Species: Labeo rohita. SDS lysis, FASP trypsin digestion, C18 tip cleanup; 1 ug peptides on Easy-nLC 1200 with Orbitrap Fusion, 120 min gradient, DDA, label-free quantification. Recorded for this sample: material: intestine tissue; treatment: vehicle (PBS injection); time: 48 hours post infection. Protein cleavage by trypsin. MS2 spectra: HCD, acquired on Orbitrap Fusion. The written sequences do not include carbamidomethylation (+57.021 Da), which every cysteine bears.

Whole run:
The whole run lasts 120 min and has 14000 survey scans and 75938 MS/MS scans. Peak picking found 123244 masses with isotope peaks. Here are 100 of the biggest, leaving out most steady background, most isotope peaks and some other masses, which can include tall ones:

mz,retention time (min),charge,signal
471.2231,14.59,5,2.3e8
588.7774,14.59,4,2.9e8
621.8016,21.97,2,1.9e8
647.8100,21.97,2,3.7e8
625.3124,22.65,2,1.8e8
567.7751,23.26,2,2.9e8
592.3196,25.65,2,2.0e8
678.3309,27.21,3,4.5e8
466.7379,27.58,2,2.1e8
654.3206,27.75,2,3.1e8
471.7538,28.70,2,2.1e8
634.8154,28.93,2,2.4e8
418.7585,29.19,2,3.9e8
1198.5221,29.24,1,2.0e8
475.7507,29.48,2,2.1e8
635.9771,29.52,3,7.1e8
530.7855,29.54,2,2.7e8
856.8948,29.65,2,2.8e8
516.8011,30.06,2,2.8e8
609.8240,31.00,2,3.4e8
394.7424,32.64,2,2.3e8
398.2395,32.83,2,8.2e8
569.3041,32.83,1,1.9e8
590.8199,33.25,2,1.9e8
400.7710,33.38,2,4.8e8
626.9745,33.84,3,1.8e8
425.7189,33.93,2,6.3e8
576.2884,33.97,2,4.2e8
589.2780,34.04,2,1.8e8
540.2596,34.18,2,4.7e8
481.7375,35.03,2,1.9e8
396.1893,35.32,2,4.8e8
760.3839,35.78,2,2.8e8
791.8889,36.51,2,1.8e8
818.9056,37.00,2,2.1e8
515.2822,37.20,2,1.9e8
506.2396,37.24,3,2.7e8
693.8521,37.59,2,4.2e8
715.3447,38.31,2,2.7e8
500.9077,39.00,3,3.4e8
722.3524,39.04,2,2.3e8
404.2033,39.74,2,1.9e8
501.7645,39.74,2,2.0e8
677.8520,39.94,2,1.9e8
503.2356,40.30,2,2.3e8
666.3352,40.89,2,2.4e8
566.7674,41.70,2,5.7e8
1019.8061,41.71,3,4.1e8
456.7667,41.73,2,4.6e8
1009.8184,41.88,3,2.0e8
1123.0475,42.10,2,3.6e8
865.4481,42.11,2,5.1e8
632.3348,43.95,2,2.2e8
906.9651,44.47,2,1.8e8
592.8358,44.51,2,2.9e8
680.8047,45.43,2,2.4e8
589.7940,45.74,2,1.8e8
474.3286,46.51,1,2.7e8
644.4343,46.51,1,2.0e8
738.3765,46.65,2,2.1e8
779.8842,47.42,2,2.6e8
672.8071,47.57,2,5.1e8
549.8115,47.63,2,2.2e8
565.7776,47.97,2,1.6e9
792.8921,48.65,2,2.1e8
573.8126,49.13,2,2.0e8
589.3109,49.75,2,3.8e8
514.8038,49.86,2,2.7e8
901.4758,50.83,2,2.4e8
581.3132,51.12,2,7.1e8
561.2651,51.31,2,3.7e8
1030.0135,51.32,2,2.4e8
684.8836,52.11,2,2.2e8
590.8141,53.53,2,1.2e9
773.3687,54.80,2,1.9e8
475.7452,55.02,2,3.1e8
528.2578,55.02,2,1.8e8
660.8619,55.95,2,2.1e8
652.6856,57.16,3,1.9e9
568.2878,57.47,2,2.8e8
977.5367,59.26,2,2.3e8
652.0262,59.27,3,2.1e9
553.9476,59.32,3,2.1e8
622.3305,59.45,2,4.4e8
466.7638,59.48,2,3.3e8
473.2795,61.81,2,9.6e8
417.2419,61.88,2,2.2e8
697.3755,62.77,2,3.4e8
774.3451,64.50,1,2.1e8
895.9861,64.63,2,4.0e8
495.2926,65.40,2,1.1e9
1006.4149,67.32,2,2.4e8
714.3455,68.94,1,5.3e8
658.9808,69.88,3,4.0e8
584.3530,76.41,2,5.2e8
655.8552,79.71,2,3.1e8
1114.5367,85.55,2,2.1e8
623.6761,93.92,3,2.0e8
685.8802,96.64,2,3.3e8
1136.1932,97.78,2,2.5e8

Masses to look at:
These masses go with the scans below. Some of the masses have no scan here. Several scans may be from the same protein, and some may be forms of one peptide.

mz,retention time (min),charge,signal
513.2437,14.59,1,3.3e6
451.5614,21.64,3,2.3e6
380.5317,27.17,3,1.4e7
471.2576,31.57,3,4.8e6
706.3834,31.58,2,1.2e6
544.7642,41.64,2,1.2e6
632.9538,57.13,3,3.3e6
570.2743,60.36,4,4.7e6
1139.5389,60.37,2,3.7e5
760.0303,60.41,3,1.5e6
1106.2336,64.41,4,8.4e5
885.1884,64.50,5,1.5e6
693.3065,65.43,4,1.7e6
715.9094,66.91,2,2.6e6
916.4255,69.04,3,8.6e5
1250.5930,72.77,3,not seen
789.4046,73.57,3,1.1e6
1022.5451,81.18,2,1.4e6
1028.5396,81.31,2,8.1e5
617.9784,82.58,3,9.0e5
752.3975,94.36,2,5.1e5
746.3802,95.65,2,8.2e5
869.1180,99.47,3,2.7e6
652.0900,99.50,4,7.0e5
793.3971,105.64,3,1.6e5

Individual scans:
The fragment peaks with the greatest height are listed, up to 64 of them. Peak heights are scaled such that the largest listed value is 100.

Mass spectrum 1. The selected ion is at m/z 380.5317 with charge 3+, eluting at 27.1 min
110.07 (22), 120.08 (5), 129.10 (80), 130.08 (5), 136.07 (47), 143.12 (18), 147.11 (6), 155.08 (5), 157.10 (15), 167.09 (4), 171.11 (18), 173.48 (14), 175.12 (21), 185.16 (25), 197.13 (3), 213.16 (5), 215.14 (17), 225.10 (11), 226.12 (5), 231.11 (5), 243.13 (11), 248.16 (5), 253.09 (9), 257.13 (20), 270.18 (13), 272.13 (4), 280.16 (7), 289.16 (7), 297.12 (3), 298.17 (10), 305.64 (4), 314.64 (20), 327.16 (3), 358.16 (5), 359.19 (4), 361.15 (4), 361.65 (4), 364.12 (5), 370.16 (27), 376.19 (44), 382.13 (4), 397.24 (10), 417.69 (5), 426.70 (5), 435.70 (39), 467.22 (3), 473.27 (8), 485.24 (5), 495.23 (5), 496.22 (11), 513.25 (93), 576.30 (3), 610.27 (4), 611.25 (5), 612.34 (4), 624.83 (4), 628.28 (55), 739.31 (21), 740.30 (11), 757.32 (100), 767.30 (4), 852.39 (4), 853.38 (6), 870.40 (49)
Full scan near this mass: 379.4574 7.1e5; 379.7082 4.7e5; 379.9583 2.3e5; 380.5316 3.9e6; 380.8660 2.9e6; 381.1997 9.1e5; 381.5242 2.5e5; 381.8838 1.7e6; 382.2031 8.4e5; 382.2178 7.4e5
ID: LGVIEDHSNR
Reliability: almost certain
Other possibilities: nothing close
Peak identities:
  110.07 imm H
  129.10 int GV-28
  143.12 a2
  157.10 int GV
  171.11 b2
  175.12 y1
  185.16 int VI-28
  213.16 int VI
  215.14 int IE-28
  225.10 int HS
  243.13 int IE
  253.09 int DH
  257.13 y4^2
  270.18 b3
  272.13 y2-17
  289.16 y2
  305.64 y5-18^2
  314.64 y5^2
  358.16 int IED
  364.12 int EDH-18
  370.16 y6-18^2
  376.19 y3
  382.13 int EDH
  426.70 y7-18^2
  435.70 y7^2
  485.24 y8^2
  496.22 y4-17
  513.25 y4
  610.27 y5-18
  611.25 y5-17
  628.28 y5
  739.31 y6-18
  757.32 y6
  852.39 y7-18
  853.38 y7-17
  870.40 y7

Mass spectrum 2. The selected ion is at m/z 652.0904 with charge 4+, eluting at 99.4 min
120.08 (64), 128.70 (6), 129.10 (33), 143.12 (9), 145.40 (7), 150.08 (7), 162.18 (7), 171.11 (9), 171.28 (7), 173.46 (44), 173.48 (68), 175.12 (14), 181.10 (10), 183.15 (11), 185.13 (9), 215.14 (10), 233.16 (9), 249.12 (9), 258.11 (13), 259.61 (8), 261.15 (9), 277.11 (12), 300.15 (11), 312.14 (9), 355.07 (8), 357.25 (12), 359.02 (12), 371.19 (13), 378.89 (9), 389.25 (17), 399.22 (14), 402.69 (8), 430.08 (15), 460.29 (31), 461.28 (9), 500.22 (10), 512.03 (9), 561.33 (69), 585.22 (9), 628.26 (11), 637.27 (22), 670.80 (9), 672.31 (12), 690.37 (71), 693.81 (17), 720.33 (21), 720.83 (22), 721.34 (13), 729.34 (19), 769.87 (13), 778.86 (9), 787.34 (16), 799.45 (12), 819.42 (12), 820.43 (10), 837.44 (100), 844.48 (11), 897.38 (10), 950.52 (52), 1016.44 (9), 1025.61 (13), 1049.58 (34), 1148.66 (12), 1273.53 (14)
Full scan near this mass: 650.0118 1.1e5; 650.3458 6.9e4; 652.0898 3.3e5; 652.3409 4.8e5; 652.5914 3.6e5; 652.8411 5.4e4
ID: VKEDAEDQTAADLAVVLFETATLR
Reliability: almost certain
Other possibilities: nothing close
Peak identities:
  120.08 imm F
  143.12 int AV-28
  171.11 int AV
  175.12 y1
  185.13 int LA
  215.14 int TL
  233.16 int LF-28
  249.12 int FE-28
  258.11 int AAD
  261.15 int LF
  277.11 int FE
  300.15 int ADL
  371.19 int AADL
  389.25 y3
  399.22 int DLAV
  460.29 y4
  500.22 b9-17^2
  561.33 y5
  628.26 b12-18^2
  637.27 b12^2
  672.31 b6
  690.37 y6
  693.81 b13^2
  720.33 b14-18^2
  720.83 b14-17^2
  729.34 b14^2
  769.87 b15-18^2
  778.86 b15^2
  787.34 b7
  819.42 y7-18
  837.44 y7
  897.38 b8-18
  950.52 y8
  1016.44 b9
  1049.58 y9
  1148.66 y10
  1273.53 b12

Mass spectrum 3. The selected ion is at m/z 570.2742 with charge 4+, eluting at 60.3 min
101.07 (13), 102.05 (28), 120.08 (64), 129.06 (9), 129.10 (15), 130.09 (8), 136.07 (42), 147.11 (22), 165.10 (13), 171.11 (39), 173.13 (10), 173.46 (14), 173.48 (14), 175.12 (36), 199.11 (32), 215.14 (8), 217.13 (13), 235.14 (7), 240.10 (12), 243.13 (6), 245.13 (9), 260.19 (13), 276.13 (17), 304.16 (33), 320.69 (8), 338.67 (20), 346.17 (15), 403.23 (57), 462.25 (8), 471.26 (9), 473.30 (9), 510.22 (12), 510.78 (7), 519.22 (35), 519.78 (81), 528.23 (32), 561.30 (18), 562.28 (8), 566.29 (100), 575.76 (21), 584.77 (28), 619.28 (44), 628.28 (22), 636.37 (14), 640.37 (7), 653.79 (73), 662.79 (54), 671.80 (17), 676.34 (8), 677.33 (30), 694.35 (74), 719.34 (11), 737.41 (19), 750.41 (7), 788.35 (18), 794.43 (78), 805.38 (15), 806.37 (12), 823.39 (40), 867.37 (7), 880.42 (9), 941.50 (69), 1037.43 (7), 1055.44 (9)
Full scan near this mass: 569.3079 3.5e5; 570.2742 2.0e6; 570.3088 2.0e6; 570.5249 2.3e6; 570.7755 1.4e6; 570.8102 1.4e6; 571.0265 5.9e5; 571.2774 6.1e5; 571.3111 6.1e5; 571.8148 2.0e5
ID: FQTSHHESTLSSLEQYVER
Reliability: almost certain
Other possibilities: nothing close
Peak identities:
  101.07 imm Q
  102.05 imm E
  120.08 imm F
  136.07 imm Y
  175.12 y1
  215.14 int TL
  243.13 int LE
  276.13 b2
  304.16 y2
  338.67 y5-18^2
  403.23 y3
  519.22 b9-18^2
  528.23 b9^2
  566.29 y4
  575.76 b10-18^2
  584.77 b10^2
  619.28 b11-18^2
  628.28 b11^2
  662.79 b12-18^2
  671.80 b12^2
  676.34 y5-18
  694.35 y5
  719.34 b13-18^2
  805.38 y6-18
  806.37 y6-17
  823.39 y6
  867.37 b7
  1037.43 b9-18
  1055.44 b9
Likely co-fragmented peptide: TPFGTYGGVLK [z=2] - y1 147.11, b2 199.11, y2 260.19, b3 346.17, y5 473.30, y6 636.37, y7 737.41, y8 794.43, b9 880.42, y9 941.50

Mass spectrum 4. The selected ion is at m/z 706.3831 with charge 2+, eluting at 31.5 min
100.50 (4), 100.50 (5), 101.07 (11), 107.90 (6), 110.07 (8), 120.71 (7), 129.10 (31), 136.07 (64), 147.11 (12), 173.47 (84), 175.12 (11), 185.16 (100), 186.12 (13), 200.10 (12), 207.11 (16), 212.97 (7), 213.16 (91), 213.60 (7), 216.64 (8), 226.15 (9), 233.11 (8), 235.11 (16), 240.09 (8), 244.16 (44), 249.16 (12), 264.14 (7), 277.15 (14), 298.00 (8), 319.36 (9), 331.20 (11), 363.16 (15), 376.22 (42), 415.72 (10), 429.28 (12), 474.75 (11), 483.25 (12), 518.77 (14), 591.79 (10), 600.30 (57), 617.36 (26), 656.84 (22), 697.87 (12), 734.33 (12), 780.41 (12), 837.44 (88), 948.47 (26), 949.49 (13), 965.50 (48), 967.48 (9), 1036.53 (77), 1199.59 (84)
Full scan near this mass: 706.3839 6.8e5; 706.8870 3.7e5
ID: VLYAQGYSTGKPK
Reliability: almost certain
Other possibilities: nothing close
Peak identities:
  101.07 imm Q
  129.10 y1-18
  136.07 imm Y
  147.11 y1
  185.16 a2
  186.12 int GK
  200.10 int AQ
  207.11 int YA-28
  213.16 b2
  226.15 y2-18
  235.11 int YA
  244.16 y2
  249.16 int LY-28
  277.15 int LY
  363.16 int YAQ
  376.22 b3
  429.28 y4
  483.25 y9^2
  518.77 y10^2
  591.79 y11-17^2
  600.30 y11^2
  617.36 y6
  656.84 y12^2
  697.87 precursor-17^2
  837.44 y8
  948.47 y9-17
  965.50 y9
  1036.53 y10
  1199.59 y11

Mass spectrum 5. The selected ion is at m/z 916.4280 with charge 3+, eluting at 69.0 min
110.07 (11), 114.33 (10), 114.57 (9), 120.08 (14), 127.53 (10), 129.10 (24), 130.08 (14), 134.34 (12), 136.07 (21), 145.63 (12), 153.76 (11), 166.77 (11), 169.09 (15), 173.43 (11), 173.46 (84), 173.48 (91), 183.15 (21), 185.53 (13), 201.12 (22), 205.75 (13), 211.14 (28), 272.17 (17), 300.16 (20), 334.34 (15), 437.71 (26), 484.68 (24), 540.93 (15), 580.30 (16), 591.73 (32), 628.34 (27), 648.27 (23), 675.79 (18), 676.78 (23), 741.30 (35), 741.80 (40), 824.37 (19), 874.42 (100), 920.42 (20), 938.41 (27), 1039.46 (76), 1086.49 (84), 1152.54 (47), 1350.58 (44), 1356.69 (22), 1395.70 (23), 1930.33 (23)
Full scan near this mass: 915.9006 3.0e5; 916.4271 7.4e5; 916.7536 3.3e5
ID: no confident match

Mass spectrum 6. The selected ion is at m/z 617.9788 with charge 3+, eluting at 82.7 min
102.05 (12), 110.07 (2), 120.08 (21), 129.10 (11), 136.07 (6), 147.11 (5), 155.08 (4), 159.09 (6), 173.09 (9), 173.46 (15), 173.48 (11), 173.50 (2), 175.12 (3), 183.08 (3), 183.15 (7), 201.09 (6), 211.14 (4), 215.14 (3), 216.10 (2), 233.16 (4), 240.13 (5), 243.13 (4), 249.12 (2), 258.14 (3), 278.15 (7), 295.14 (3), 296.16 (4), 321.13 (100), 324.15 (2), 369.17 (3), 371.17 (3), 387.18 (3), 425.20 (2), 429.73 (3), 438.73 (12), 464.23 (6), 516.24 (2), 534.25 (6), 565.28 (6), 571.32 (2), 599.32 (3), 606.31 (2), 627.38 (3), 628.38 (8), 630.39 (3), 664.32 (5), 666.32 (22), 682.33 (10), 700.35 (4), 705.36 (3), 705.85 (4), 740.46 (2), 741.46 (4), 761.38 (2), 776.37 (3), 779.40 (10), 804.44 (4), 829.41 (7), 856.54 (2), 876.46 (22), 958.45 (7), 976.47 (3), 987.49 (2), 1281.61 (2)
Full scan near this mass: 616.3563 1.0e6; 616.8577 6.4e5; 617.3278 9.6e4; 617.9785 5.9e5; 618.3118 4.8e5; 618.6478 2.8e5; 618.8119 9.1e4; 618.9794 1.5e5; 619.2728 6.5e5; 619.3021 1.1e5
ID: EALEKEFEPLTTWMK
Reliability: almost certain
Other possibilities: nothing close
Peak identities:
  102.05 a1
  120.08 imm F
  129.10 y1-18
  147.11 y1
  159.09 imm W
  173.09 a2
  183.08 b2-18
  183.15 int PL-28
  201.09 b2
  211.14 int PL
  215.14 int LT
  240.13 int EK-18
  243.13 int LE
  258.14 int EK
  278.15 y2
  296.16 b3-18
  369.17 int EKE-18
  387.18 int EKE
  425.20 b4-18
  429.73 y7-18^2
  438.73 y7^2
  464.23 y3
  534.25 int EKEF
  565.28 y4
  599.32 int PLTTW
  666.32 y5
  682.33 b6-18
  700.35 b6
  705.36 y11^2
  779.40 y6
  829.41 b7-18
  876.46 y7
  958.45 b8-18
  987.49 y8-18
  1281.61 y10

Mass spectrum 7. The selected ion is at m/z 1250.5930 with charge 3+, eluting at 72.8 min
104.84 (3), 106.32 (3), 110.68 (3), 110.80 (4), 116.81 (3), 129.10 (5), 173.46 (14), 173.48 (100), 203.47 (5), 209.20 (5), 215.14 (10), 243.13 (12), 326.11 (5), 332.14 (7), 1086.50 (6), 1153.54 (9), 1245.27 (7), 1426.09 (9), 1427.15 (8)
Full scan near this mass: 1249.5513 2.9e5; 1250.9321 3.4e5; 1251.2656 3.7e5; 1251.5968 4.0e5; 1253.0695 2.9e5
ID: no peptide assigned

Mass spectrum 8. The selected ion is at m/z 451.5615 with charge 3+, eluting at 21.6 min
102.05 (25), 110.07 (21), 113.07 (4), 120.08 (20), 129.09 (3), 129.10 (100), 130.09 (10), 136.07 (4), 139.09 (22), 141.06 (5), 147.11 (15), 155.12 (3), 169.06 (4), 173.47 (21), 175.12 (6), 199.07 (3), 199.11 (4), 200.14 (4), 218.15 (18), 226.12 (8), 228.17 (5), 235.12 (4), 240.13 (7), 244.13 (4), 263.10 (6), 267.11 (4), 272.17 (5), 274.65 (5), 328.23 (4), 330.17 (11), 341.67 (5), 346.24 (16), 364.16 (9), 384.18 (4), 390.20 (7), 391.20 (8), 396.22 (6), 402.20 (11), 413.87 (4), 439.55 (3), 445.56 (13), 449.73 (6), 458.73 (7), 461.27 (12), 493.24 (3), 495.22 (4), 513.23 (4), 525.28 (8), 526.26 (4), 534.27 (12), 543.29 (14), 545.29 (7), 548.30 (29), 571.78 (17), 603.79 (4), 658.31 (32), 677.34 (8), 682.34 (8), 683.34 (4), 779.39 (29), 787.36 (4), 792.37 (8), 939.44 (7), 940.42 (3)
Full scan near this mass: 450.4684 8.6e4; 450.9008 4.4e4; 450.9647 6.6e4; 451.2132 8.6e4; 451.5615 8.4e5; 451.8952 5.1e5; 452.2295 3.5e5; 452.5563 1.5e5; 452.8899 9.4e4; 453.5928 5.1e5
ID: EGVKFDESDKAK
Reliability: almost certain
Other possibilities: nothing close
Peak identities:
  102.05 a1
  120.08 imm F
  129.10 y1-18
  130.09 y1-17
  147.11 y1
  169.06 b2-18
  199.11 b4-17^2
  200.14 y2-18
  218.15 y2
  228.17 int VK
  244.13 int DK
  263.10 int FD
  274.65 y5^2
  328.23 y3-18
  330.17 y6-18^2
  346.24 y3
  391.20 int KFD
  396.22 b4-18
  402.20 int SDKA
  445.56 precursor-18^3
  461.27 y4
  534.27 y9^2
  543.29 b5-18
  548.30 y5
  658.31 b6-18
  677.34 y6
  787.36 b7-18
  792.37 y7
  939.44 y8

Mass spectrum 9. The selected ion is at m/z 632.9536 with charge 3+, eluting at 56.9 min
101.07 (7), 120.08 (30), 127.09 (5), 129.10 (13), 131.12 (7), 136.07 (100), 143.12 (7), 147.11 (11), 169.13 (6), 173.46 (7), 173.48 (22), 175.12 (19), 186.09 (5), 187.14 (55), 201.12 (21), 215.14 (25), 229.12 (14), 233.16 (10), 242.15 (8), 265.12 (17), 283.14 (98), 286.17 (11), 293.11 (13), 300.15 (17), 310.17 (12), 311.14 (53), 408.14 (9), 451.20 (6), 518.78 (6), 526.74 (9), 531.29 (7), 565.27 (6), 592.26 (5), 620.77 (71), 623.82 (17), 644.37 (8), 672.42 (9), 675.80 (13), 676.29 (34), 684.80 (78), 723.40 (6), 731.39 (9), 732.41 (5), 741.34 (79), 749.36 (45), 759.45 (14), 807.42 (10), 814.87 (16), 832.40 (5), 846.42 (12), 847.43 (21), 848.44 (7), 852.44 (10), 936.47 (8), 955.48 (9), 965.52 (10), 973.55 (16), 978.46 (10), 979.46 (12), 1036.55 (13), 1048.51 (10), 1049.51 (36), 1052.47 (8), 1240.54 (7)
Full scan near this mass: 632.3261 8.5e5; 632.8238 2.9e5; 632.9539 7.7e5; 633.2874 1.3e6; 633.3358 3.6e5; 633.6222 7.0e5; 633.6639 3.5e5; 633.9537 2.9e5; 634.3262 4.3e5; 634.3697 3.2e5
ID: no peptide assigned

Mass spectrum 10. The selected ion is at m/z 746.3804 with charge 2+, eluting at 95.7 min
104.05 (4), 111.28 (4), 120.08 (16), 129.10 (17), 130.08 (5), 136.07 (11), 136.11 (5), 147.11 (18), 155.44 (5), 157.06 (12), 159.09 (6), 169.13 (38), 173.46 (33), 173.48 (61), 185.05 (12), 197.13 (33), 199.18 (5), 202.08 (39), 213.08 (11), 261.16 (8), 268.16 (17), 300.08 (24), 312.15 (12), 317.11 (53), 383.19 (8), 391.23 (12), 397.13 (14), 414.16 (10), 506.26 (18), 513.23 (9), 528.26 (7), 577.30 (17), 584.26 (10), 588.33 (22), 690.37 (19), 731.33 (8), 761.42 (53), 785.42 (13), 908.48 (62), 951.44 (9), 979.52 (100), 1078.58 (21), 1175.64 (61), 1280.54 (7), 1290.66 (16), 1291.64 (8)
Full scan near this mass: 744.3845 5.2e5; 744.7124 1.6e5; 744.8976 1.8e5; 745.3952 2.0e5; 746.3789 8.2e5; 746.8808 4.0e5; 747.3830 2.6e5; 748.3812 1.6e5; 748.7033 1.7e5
ID: SNDPVAFALADMLK
Reliability: almost certain
Other possibilities: nothing close
Peak identities:
  104.05 imm M
  120.08 imm F
  129.10 y1-18
  130.08 y1-17
  147.11 y1
  169.13 int PV-28
  185.05 b2-17
  197.13 int PV
  202.08 b2
  213.08 int DP
  268.16 int PVA
  300.08 b3-17
  312.15 int DPV
  317.11 b3
  383.19 int DPVA
  391.23 y3
  397.13 b4-17
  414.16 b4
  506.26 y4
  513.23 b5
  577.30 y5
  584.26 b6
  588.33 y11^2
  690.37 y6
  731.33 b7
  761.42 y7
  908.48 y8
  979.52 y9
  1078.58 y10
  1175.64 y11
  1290.66 y12

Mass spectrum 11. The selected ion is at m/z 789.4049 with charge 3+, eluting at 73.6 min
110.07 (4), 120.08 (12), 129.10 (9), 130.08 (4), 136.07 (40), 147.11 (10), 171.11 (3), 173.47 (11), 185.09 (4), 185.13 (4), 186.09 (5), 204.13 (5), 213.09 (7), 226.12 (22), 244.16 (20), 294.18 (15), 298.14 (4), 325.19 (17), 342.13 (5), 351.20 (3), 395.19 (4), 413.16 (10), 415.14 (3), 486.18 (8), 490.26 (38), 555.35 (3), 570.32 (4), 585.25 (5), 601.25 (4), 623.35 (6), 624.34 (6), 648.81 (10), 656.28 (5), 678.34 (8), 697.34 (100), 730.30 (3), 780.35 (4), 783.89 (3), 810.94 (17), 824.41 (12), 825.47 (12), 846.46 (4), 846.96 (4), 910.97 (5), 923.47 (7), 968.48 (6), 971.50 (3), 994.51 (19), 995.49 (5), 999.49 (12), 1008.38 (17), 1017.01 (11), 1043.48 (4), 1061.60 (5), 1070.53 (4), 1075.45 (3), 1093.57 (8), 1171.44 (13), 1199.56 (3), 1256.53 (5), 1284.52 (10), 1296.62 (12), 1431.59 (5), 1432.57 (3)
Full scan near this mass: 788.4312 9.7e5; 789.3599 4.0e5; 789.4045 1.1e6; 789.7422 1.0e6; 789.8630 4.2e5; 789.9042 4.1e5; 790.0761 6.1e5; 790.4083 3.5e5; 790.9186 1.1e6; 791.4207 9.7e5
ID: LGYPDEAPYDAIHVGAAAPTLPK
Reliability: almost certain
Other possibilities: nothing close
Peak identities:
  110.07 imm H
  129.10 y1-18
  130.08 y1-17
  136.07 imm Y
  147.11 y1
  171.11 b2
  244.16 y2
  298.14 int EAP
  342.13 int PDE
  413.16 int PDEA
  555.35 y5
  678.34 y20^3
  810.94 y16^2
  825.47 y9
  846.46 y17^2
  846.96 y17^2 isotope
  910.97 y18^2
  968.48 y19^2
  1017.01 y20^2
  1061.60 y11

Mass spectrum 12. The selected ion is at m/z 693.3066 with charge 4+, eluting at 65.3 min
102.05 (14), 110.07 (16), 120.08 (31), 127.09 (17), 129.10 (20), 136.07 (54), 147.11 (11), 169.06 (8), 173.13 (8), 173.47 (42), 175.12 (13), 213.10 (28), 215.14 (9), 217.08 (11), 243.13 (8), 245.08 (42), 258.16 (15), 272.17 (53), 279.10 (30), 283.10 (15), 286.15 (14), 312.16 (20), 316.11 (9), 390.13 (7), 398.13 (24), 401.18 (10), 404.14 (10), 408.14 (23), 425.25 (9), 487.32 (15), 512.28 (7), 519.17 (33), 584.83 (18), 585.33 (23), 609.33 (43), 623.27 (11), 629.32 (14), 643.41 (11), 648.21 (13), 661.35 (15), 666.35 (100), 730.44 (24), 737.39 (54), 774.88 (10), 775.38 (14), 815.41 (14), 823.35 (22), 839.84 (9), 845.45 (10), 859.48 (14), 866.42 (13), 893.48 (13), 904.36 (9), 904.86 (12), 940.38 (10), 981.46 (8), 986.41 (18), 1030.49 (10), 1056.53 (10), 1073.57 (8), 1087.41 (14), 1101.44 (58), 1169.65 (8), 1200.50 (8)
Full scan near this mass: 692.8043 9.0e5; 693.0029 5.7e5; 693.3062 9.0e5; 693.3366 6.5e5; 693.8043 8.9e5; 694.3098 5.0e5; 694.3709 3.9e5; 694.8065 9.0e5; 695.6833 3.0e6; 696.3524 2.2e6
ID: HNNDTQHIWESDSNEFSVIEDPR via the M+1 peak
Reliability: less likely
Other possibilities: HN[+0.9840]NDTQHIWESDSNEFSVIEDPR - less likely; HNNDTQHIWESDSN[+0.9840]EFSVIEDPR - less likely; HNN[+0.9840]DTQHIWESDSNEFSVIEDPR - less likely
The 1 Da shift has two readings: isotope or deamidation.
Peak identities for the leading candidate:
  102.05 imm E
  110.07 imm H
  120.08 imm F
  175.12 y1
  272.17 y2
  283.10 b5-17^2
  629.32 y5
  839.84 b14^2
  904.36 b15^2
  904.86 b15^2 isotope

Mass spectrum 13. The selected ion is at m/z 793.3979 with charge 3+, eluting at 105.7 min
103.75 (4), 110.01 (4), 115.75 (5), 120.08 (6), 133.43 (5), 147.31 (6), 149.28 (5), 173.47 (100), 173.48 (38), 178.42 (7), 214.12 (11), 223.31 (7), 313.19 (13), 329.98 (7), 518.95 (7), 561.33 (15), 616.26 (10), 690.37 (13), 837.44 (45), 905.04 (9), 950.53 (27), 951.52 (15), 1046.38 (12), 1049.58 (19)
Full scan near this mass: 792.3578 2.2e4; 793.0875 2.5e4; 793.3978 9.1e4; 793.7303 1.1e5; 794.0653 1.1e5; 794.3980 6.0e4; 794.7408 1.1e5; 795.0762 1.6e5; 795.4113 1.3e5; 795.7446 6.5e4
Compared with scan 2, this peptide measures about 227.16 Da lighter. The peaks in common include scan 2's y5, y6, y7, y8 and y9. Shifted by that mass: that scan's b12 to 1046.38 (b10 here).
ID: EDAEDQTAADLAVVLFETATLR
Reliability: about even
Other possibilities: nothing close
Peak identities:
  120.08 imm F
  561.33 y5
  690.37 y6
  837.44 y7
  950.53 y8
  1046.38 b10
  1049.58 y9

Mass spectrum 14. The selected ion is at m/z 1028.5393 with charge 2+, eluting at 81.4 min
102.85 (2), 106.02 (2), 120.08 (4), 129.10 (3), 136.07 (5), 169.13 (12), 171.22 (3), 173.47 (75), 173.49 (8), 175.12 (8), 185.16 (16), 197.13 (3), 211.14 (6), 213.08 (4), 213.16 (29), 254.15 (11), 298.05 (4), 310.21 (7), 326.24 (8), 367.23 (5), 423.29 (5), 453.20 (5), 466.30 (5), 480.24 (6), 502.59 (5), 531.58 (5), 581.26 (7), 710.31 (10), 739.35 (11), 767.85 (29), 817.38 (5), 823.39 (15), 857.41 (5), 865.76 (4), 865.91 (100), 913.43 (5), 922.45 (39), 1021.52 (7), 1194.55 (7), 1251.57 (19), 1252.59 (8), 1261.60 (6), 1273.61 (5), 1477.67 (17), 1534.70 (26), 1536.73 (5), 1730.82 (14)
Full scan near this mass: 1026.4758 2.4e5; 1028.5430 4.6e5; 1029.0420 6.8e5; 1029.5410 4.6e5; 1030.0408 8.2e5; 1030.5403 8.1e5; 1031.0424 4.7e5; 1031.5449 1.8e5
ID: LVLPVGPEGGSQVLEQYDR
Reliability: almost certain
Other possibilities: nothing close
Peak identities:
  136.07 imm Y
  169.13 int PV-28
  175.12 y1
  185.16 a2
  197.13 int PV
  211.14 int LP
  213.16 b2
  254.15 int PVG
  310.21 int VLP
  326.24 b3
  367.23 int LPVG
  423.29 b4
  453.20 y3
  480.24 int PVGPE
  581.26 y4
  710.31 y5
  739.35 y13^2
  767.85 y14^2
  817.38 y15^2
  823.39 y6
  857.41 y16-17^2
  865.91 y16^2
  922.45 y7
  1251.57 y11
  1477.67 y13
  1534.70 y14
  1730.82 y16

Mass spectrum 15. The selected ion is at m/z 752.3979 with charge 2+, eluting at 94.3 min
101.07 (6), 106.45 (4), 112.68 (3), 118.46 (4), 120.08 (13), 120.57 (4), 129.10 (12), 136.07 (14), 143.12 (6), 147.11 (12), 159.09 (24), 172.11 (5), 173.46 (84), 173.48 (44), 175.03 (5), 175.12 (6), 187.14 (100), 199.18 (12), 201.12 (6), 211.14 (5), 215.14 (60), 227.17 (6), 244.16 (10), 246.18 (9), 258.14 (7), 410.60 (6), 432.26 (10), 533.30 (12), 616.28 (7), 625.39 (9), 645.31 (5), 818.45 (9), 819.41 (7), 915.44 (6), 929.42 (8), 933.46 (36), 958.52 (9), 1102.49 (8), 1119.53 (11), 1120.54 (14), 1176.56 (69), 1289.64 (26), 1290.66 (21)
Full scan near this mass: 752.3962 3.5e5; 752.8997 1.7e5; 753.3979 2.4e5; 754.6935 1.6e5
ID: TLLGWDN[+0.9840]GLTWVK
Reliability: highly likely
Other possibilities: nothing close
Peak identities:
  129.10 y1-18
  147.11 y1
  159.09 imm W
  187.14 a2
  199.18 int LL-28
  215.14 b2
  227.17 int LL
  246.18 y2
  432.26 y3
  533.30 y4
  915.44 y8-18
  933.46 y8
  1119.53 y9
  1120.54 y9 isotope
  1176.56 y10
  1289.64 y11

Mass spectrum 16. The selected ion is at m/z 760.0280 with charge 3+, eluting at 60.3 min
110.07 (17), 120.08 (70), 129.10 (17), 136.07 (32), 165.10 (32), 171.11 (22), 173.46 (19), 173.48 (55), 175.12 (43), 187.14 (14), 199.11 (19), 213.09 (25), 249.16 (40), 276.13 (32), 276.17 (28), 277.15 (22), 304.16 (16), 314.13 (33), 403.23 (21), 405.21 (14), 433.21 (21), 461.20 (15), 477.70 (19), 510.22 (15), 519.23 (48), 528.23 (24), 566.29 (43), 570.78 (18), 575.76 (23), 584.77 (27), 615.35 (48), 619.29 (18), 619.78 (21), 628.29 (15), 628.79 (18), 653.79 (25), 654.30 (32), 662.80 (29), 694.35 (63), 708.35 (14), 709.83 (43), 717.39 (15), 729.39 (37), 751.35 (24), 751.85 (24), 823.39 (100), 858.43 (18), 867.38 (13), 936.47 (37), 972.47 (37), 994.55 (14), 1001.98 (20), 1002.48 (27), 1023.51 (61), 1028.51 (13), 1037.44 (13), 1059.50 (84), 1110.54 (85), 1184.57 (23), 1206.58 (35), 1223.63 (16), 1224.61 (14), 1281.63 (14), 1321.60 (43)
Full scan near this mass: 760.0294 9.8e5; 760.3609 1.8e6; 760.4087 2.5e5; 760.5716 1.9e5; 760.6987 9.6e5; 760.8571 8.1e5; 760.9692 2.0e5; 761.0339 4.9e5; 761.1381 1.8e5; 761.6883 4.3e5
Same neutral mass as scan 3, at another charge and at about the same time. Recurring here: scan 3's b10^2, b11^2, y1, y2, y3, y4, y5 and y6.
ID: FQTSHHESTLSSLEQYVER
Reliability: almost certain
Other possibilities: nothing close
Peak identities:
  110.07 imm H
  120.08 imm F
  136.07 imm Y
  175.12 y1
  276.13 b2
  304.16 y2
  403.23 y3
  477.70 b8^2
  519.23 b9-18^2
  528.23 b9^2
  566.29 y4
  575.76 b10-18^2
  584.77 b10^2
  619.29 b11-18^2
  619.78 b11-17^2
  628.29 b11^2
  628.79 b11^2 isotope
  662.80 b12-18^2
  694.35 y5
  823.39 y6
  867.38 b7
  936.47 y7
  1001.98 y17^2
  1002.48 y17^2 isotope
  1023.51 y8
  1037.44 b9-18
  1110.54 y9
  1223.63 y10
Likely co-fragmented peptide: TPDFSNENPLETR [z=2] - b2 199.11, y2 276.17, b3 314.13, y3 405.21, b4 461.20, y5 615.35, y6 729.39, y7 858.43, y8 972.47, y9 1059.50, y10 1206.58, y11 1321.60

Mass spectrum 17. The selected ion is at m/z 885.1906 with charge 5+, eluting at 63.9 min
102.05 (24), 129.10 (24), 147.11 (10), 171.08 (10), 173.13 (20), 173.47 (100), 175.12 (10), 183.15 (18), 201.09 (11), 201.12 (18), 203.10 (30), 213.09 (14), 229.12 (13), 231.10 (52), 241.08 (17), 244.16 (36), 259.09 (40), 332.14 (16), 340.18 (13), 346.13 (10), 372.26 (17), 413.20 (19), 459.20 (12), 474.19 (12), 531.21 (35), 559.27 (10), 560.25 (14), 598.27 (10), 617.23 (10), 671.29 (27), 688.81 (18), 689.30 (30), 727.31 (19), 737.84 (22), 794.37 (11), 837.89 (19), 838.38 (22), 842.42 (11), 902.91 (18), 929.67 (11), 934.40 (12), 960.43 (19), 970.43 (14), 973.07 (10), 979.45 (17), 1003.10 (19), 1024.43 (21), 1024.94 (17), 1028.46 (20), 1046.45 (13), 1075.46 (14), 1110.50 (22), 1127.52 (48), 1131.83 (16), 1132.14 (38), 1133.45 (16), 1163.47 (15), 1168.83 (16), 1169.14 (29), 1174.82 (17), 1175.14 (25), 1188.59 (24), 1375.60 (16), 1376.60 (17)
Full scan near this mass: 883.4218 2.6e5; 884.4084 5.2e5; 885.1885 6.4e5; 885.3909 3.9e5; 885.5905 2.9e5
ID: TETVEEPIEEEEAEAEKEEATEDEAEVEEEEEDKDKPK via the M+1 peak
Reliability: highly likely
Other possibilities: nothing close
Peak identities:
  102.05 imm E
  129.10 y1-18
  147.11 y1
  203.10 a2
  213.09 b2-18
  231.10 b2
  244.16 y2
  332.14 b3
  340.18 int EPI
  372.26 y3
  413.20 b4-18
  459.20 y11^3
  559.27 y9^2
  560.25 b5
  671.29 b6-18
  689.30 b6
  727.31 int PIEEEE
  737.84 y12^2
  837.89 y14^2
  842.42 y7-17
  1024.43 y17^2
  1028.46 b9
  1110.50 y19^2
  1131.83 y29^3
  1174.82 y30^3
  1375.60 y11
  1376.60 y11 isotope

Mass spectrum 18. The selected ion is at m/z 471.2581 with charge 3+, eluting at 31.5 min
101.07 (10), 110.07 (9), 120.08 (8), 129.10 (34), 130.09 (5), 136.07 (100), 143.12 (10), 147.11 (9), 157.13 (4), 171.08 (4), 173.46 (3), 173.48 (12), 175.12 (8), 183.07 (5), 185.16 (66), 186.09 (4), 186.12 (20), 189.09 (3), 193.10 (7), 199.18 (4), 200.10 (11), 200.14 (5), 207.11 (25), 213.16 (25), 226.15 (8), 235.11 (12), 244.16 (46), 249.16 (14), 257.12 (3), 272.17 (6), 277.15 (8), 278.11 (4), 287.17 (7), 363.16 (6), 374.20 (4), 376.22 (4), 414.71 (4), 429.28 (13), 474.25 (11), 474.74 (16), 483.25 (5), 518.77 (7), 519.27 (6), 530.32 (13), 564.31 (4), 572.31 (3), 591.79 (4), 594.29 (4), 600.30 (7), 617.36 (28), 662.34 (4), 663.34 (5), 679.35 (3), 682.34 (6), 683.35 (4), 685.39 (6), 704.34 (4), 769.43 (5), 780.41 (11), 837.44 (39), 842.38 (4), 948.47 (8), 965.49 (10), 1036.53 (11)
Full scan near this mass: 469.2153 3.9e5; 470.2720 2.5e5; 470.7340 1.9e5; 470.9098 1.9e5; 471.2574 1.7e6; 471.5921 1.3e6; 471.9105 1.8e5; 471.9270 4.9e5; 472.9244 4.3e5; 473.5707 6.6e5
The same neutral mass as scan 4, at another charge and at about the same time. Recurring here: scan 4's y4, y6, y8, y9, y9^2, y10, y10^2 and y11^2.
ID: VLYAQGYSTGKPK
Reliability: almost certain
Other possibilities: nothing close
Peak identities:
  101.07 imm Q
  129.10 y1-18
  130.09 y1-17
  136.07 imm Y
  147.11 y1
  171.08 int ST-18
  185.16 a2
  186.09 int QG
  186.12 int GK
  189.09 int ST
  200.10 int AQ
  207.11 int YA-28
  213.16 b2
  226.15 y2-18
  235.11 int YA
  244.16 y2
  249.16 int LY-28
  257.12 int AQG
  277.15 int LY
  287.17 int TGK
  363.16 int YAQ
  374.20 int STGK
  376.22 b3
  429.28 y4
  474.25 y9-18^2
  474.74 y9-17^2
  483.25 y9^2
  518.77 y10^2
  530.32 y5
  591.79 y11-17^2
  600.30 y11^2
  617.36 y6
  780.41 y7
  837.44 y8
  948.47 y9-17
  965.49 y9
  1036.53 y10

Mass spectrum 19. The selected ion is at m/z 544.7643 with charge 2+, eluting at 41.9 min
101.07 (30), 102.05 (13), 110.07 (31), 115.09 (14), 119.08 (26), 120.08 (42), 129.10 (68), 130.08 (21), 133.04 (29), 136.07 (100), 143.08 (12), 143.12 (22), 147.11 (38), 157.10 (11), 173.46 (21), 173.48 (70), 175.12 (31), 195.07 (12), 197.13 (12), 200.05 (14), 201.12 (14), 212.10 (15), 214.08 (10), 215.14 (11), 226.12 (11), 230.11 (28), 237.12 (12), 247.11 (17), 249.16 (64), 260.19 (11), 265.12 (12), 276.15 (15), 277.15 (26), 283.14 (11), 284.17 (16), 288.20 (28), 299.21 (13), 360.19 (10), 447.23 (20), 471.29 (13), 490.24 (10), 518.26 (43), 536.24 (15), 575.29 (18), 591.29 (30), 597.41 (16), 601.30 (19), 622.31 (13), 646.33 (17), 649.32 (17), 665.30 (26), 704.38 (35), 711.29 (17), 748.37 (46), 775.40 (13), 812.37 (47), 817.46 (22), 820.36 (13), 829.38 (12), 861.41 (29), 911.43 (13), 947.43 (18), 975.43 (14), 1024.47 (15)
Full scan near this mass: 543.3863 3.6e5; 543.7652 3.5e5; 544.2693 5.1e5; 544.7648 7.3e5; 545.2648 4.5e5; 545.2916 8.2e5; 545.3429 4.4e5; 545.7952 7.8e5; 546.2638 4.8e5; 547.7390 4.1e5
ID: IYFM[+15.9949]AGTNR
Reliability: almost certain
Other possibilities: nothing close
Peak identities:
  120.08 imm F
  136.07 imm Y
  175.12 y1
  212.10 int AGT-18
  230.11 int AGT
  249.16 a2
  277.15 b2
  447.23 y4
  518.26 y5
  601.30 y6-64
  665.30 y6
  748.37 y7-64
  812.37 y7
  911.43 y8-64
  975.43 y8
Likely co-fragmented peptide: GSQLITVDEK [z=2] - y1 147.11, y2 276.15, y4 490.24, y5 591.29, y6 704.38, y7 817.46

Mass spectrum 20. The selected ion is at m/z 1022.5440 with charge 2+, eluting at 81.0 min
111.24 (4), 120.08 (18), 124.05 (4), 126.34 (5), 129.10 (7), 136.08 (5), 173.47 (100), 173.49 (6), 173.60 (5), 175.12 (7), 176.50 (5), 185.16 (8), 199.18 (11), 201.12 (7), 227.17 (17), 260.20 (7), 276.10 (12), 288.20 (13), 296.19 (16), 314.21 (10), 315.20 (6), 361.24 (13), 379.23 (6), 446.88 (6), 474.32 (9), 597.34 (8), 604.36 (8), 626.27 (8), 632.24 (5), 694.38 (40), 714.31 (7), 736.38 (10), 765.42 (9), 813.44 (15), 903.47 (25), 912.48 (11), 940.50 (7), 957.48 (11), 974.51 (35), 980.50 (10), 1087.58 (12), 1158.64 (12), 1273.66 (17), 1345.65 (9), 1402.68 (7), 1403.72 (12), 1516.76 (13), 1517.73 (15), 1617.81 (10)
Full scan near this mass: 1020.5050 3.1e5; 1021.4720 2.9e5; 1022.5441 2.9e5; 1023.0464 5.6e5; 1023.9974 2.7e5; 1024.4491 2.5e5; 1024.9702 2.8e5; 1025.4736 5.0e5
ID: LLSLTNEDALAGNEELTIK
Reliability: almost certain
Other possibilities: nothing close
Peak identities:
  129.10 y1-18
  199.18 a2
  227.17 b2
  260.20 y2
  296.19 b3-18
  314.21 b3
  361.24 y3
  474.32 y4
  903.47 y8
  957.48 b9
  974.51 y9
  1158.64 y11
  1273.66 y12
  1516.76 y14
  1617.81 y15

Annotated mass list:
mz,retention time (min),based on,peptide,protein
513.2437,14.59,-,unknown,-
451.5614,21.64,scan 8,EGVKFDESDKAK,Endoplasmin (A0ABQ8MSC1)
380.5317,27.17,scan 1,LGVIEDHSNR,Endoplasmin (A0ABQ8MSC1)
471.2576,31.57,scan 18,VLYAQGYSTGKPK,Microsomal glutathione S-transferase 3 (A0ABQ8LNP9)
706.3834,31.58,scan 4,VLYAQGYSTGKPK,Microsomal glutathione S-transferase 3 (A0ABQ8LNP9)
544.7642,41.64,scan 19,IYFM[+15.9949]AGTNR,Endoplasmin (A0ABQ8MSC1)
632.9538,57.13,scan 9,unknown,-
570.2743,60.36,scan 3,FQTSHHESTLSSLEQYVER,Endoplasmin (A0ABQ8MSC1)
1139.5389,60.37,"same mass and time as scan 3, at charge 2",FQTSHHESTLSSLEQYVER,Endoplasmin (A0ABQ8MSC1)
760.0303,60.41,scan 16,FQTSHHESTLSSLEQYVER,Endoplasmin (A0ABQ8MSC1)
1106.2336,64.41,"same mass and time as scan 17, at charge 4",TETVEEPIEEEEAEAEKEEATEDEAEVEEEEEDKDKPK via the M+1 peak,Endoplasmin (A0ABQ8MSC1)
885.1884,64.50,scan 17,TETVEEPIEEEEAEAEKEEATEDEAEVEEEEEDKDKPK via the M+1 peak,Endoplasmin (A0ABQ8MSC1)
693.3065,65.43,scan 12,HNNDTQHIWESDSNEFSVIEDPR via the M+1 peak (only a guess),"Endoplasmin (A0ABQ8MSC1), if the peptide is right"
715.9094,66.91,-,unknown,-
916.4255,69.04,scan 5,unknown,-
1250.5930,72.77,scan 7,unknown,-
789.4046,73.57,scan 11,LGYPDEAPYDAIHVGAAAPTLPK,Protein-L-isoaspartate O-methyltransferase (A0ABQ8LUY2)
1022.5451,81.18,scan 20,LLSLTNEDALAGNEELTIK,Endoplasmin (A0ABQ8MSC1)
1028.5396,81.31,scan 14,LVLPVGPEGGSQVLEQYDR,Protein-L-isoaspartate O-methyltransferase (A0ABQ8LUY2)
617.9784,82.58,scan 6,EALEKEFEPLTTWMK,Endoplasmin (A0ABQ8MSC1)
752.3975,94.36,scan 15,TLLGWDN[+0.9840]GLTWVK,Microsomal glutathione S-transferase 3 (A0ABQ8LNP9)
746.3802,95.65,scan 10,SNDPVAFALADMLK,Tropomodulin-1 isoform X1 (A0A498MBR7)
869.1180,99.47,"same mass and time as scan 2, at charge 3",VKEDAEDQTAADLAVVLFETATLR,Endoplasmin (A0ABQ8MSC1)
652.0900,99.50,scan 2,VKEDAEDQTAADLAVVLFETATLR,Endoplasmin (A0ABQ8MSC1)
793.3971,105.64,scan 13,EDAEDQTAADLAVVLFETATLR (uncertain),"Endoplasmin (A0ABQ8MSC1), if the peptide is right"

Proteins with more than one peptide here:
- Scans 1, 2, 3, 6, 8, 16, 17, 19 and 20: 8 peptides of Endoplasmin (H4Q32_021802, A0ABQ8MSC1). These scans cover residues 117-135, 286-323, 495-504, 513-531, 539-547, 595-606, 610-624 and 702-725 of its 830 residues. Scans 12 and 13 may belong here too.
- Scans 4, 15 and 18: 2 peptides of Microsomal glutathione S-transferase 3 (H4Q32_015161, A0ABQ8LNP9). These scans cover residues 54-66 and 91-103 of its 109 residues.
- Scans 11 and 14: 2 peptides of Protein-L-isoaspartate O-methyltransferase (H4Q32_011160, A0ABQ8LUY2). These scans cover residues 166-188 and 200-218 of its 287 residues.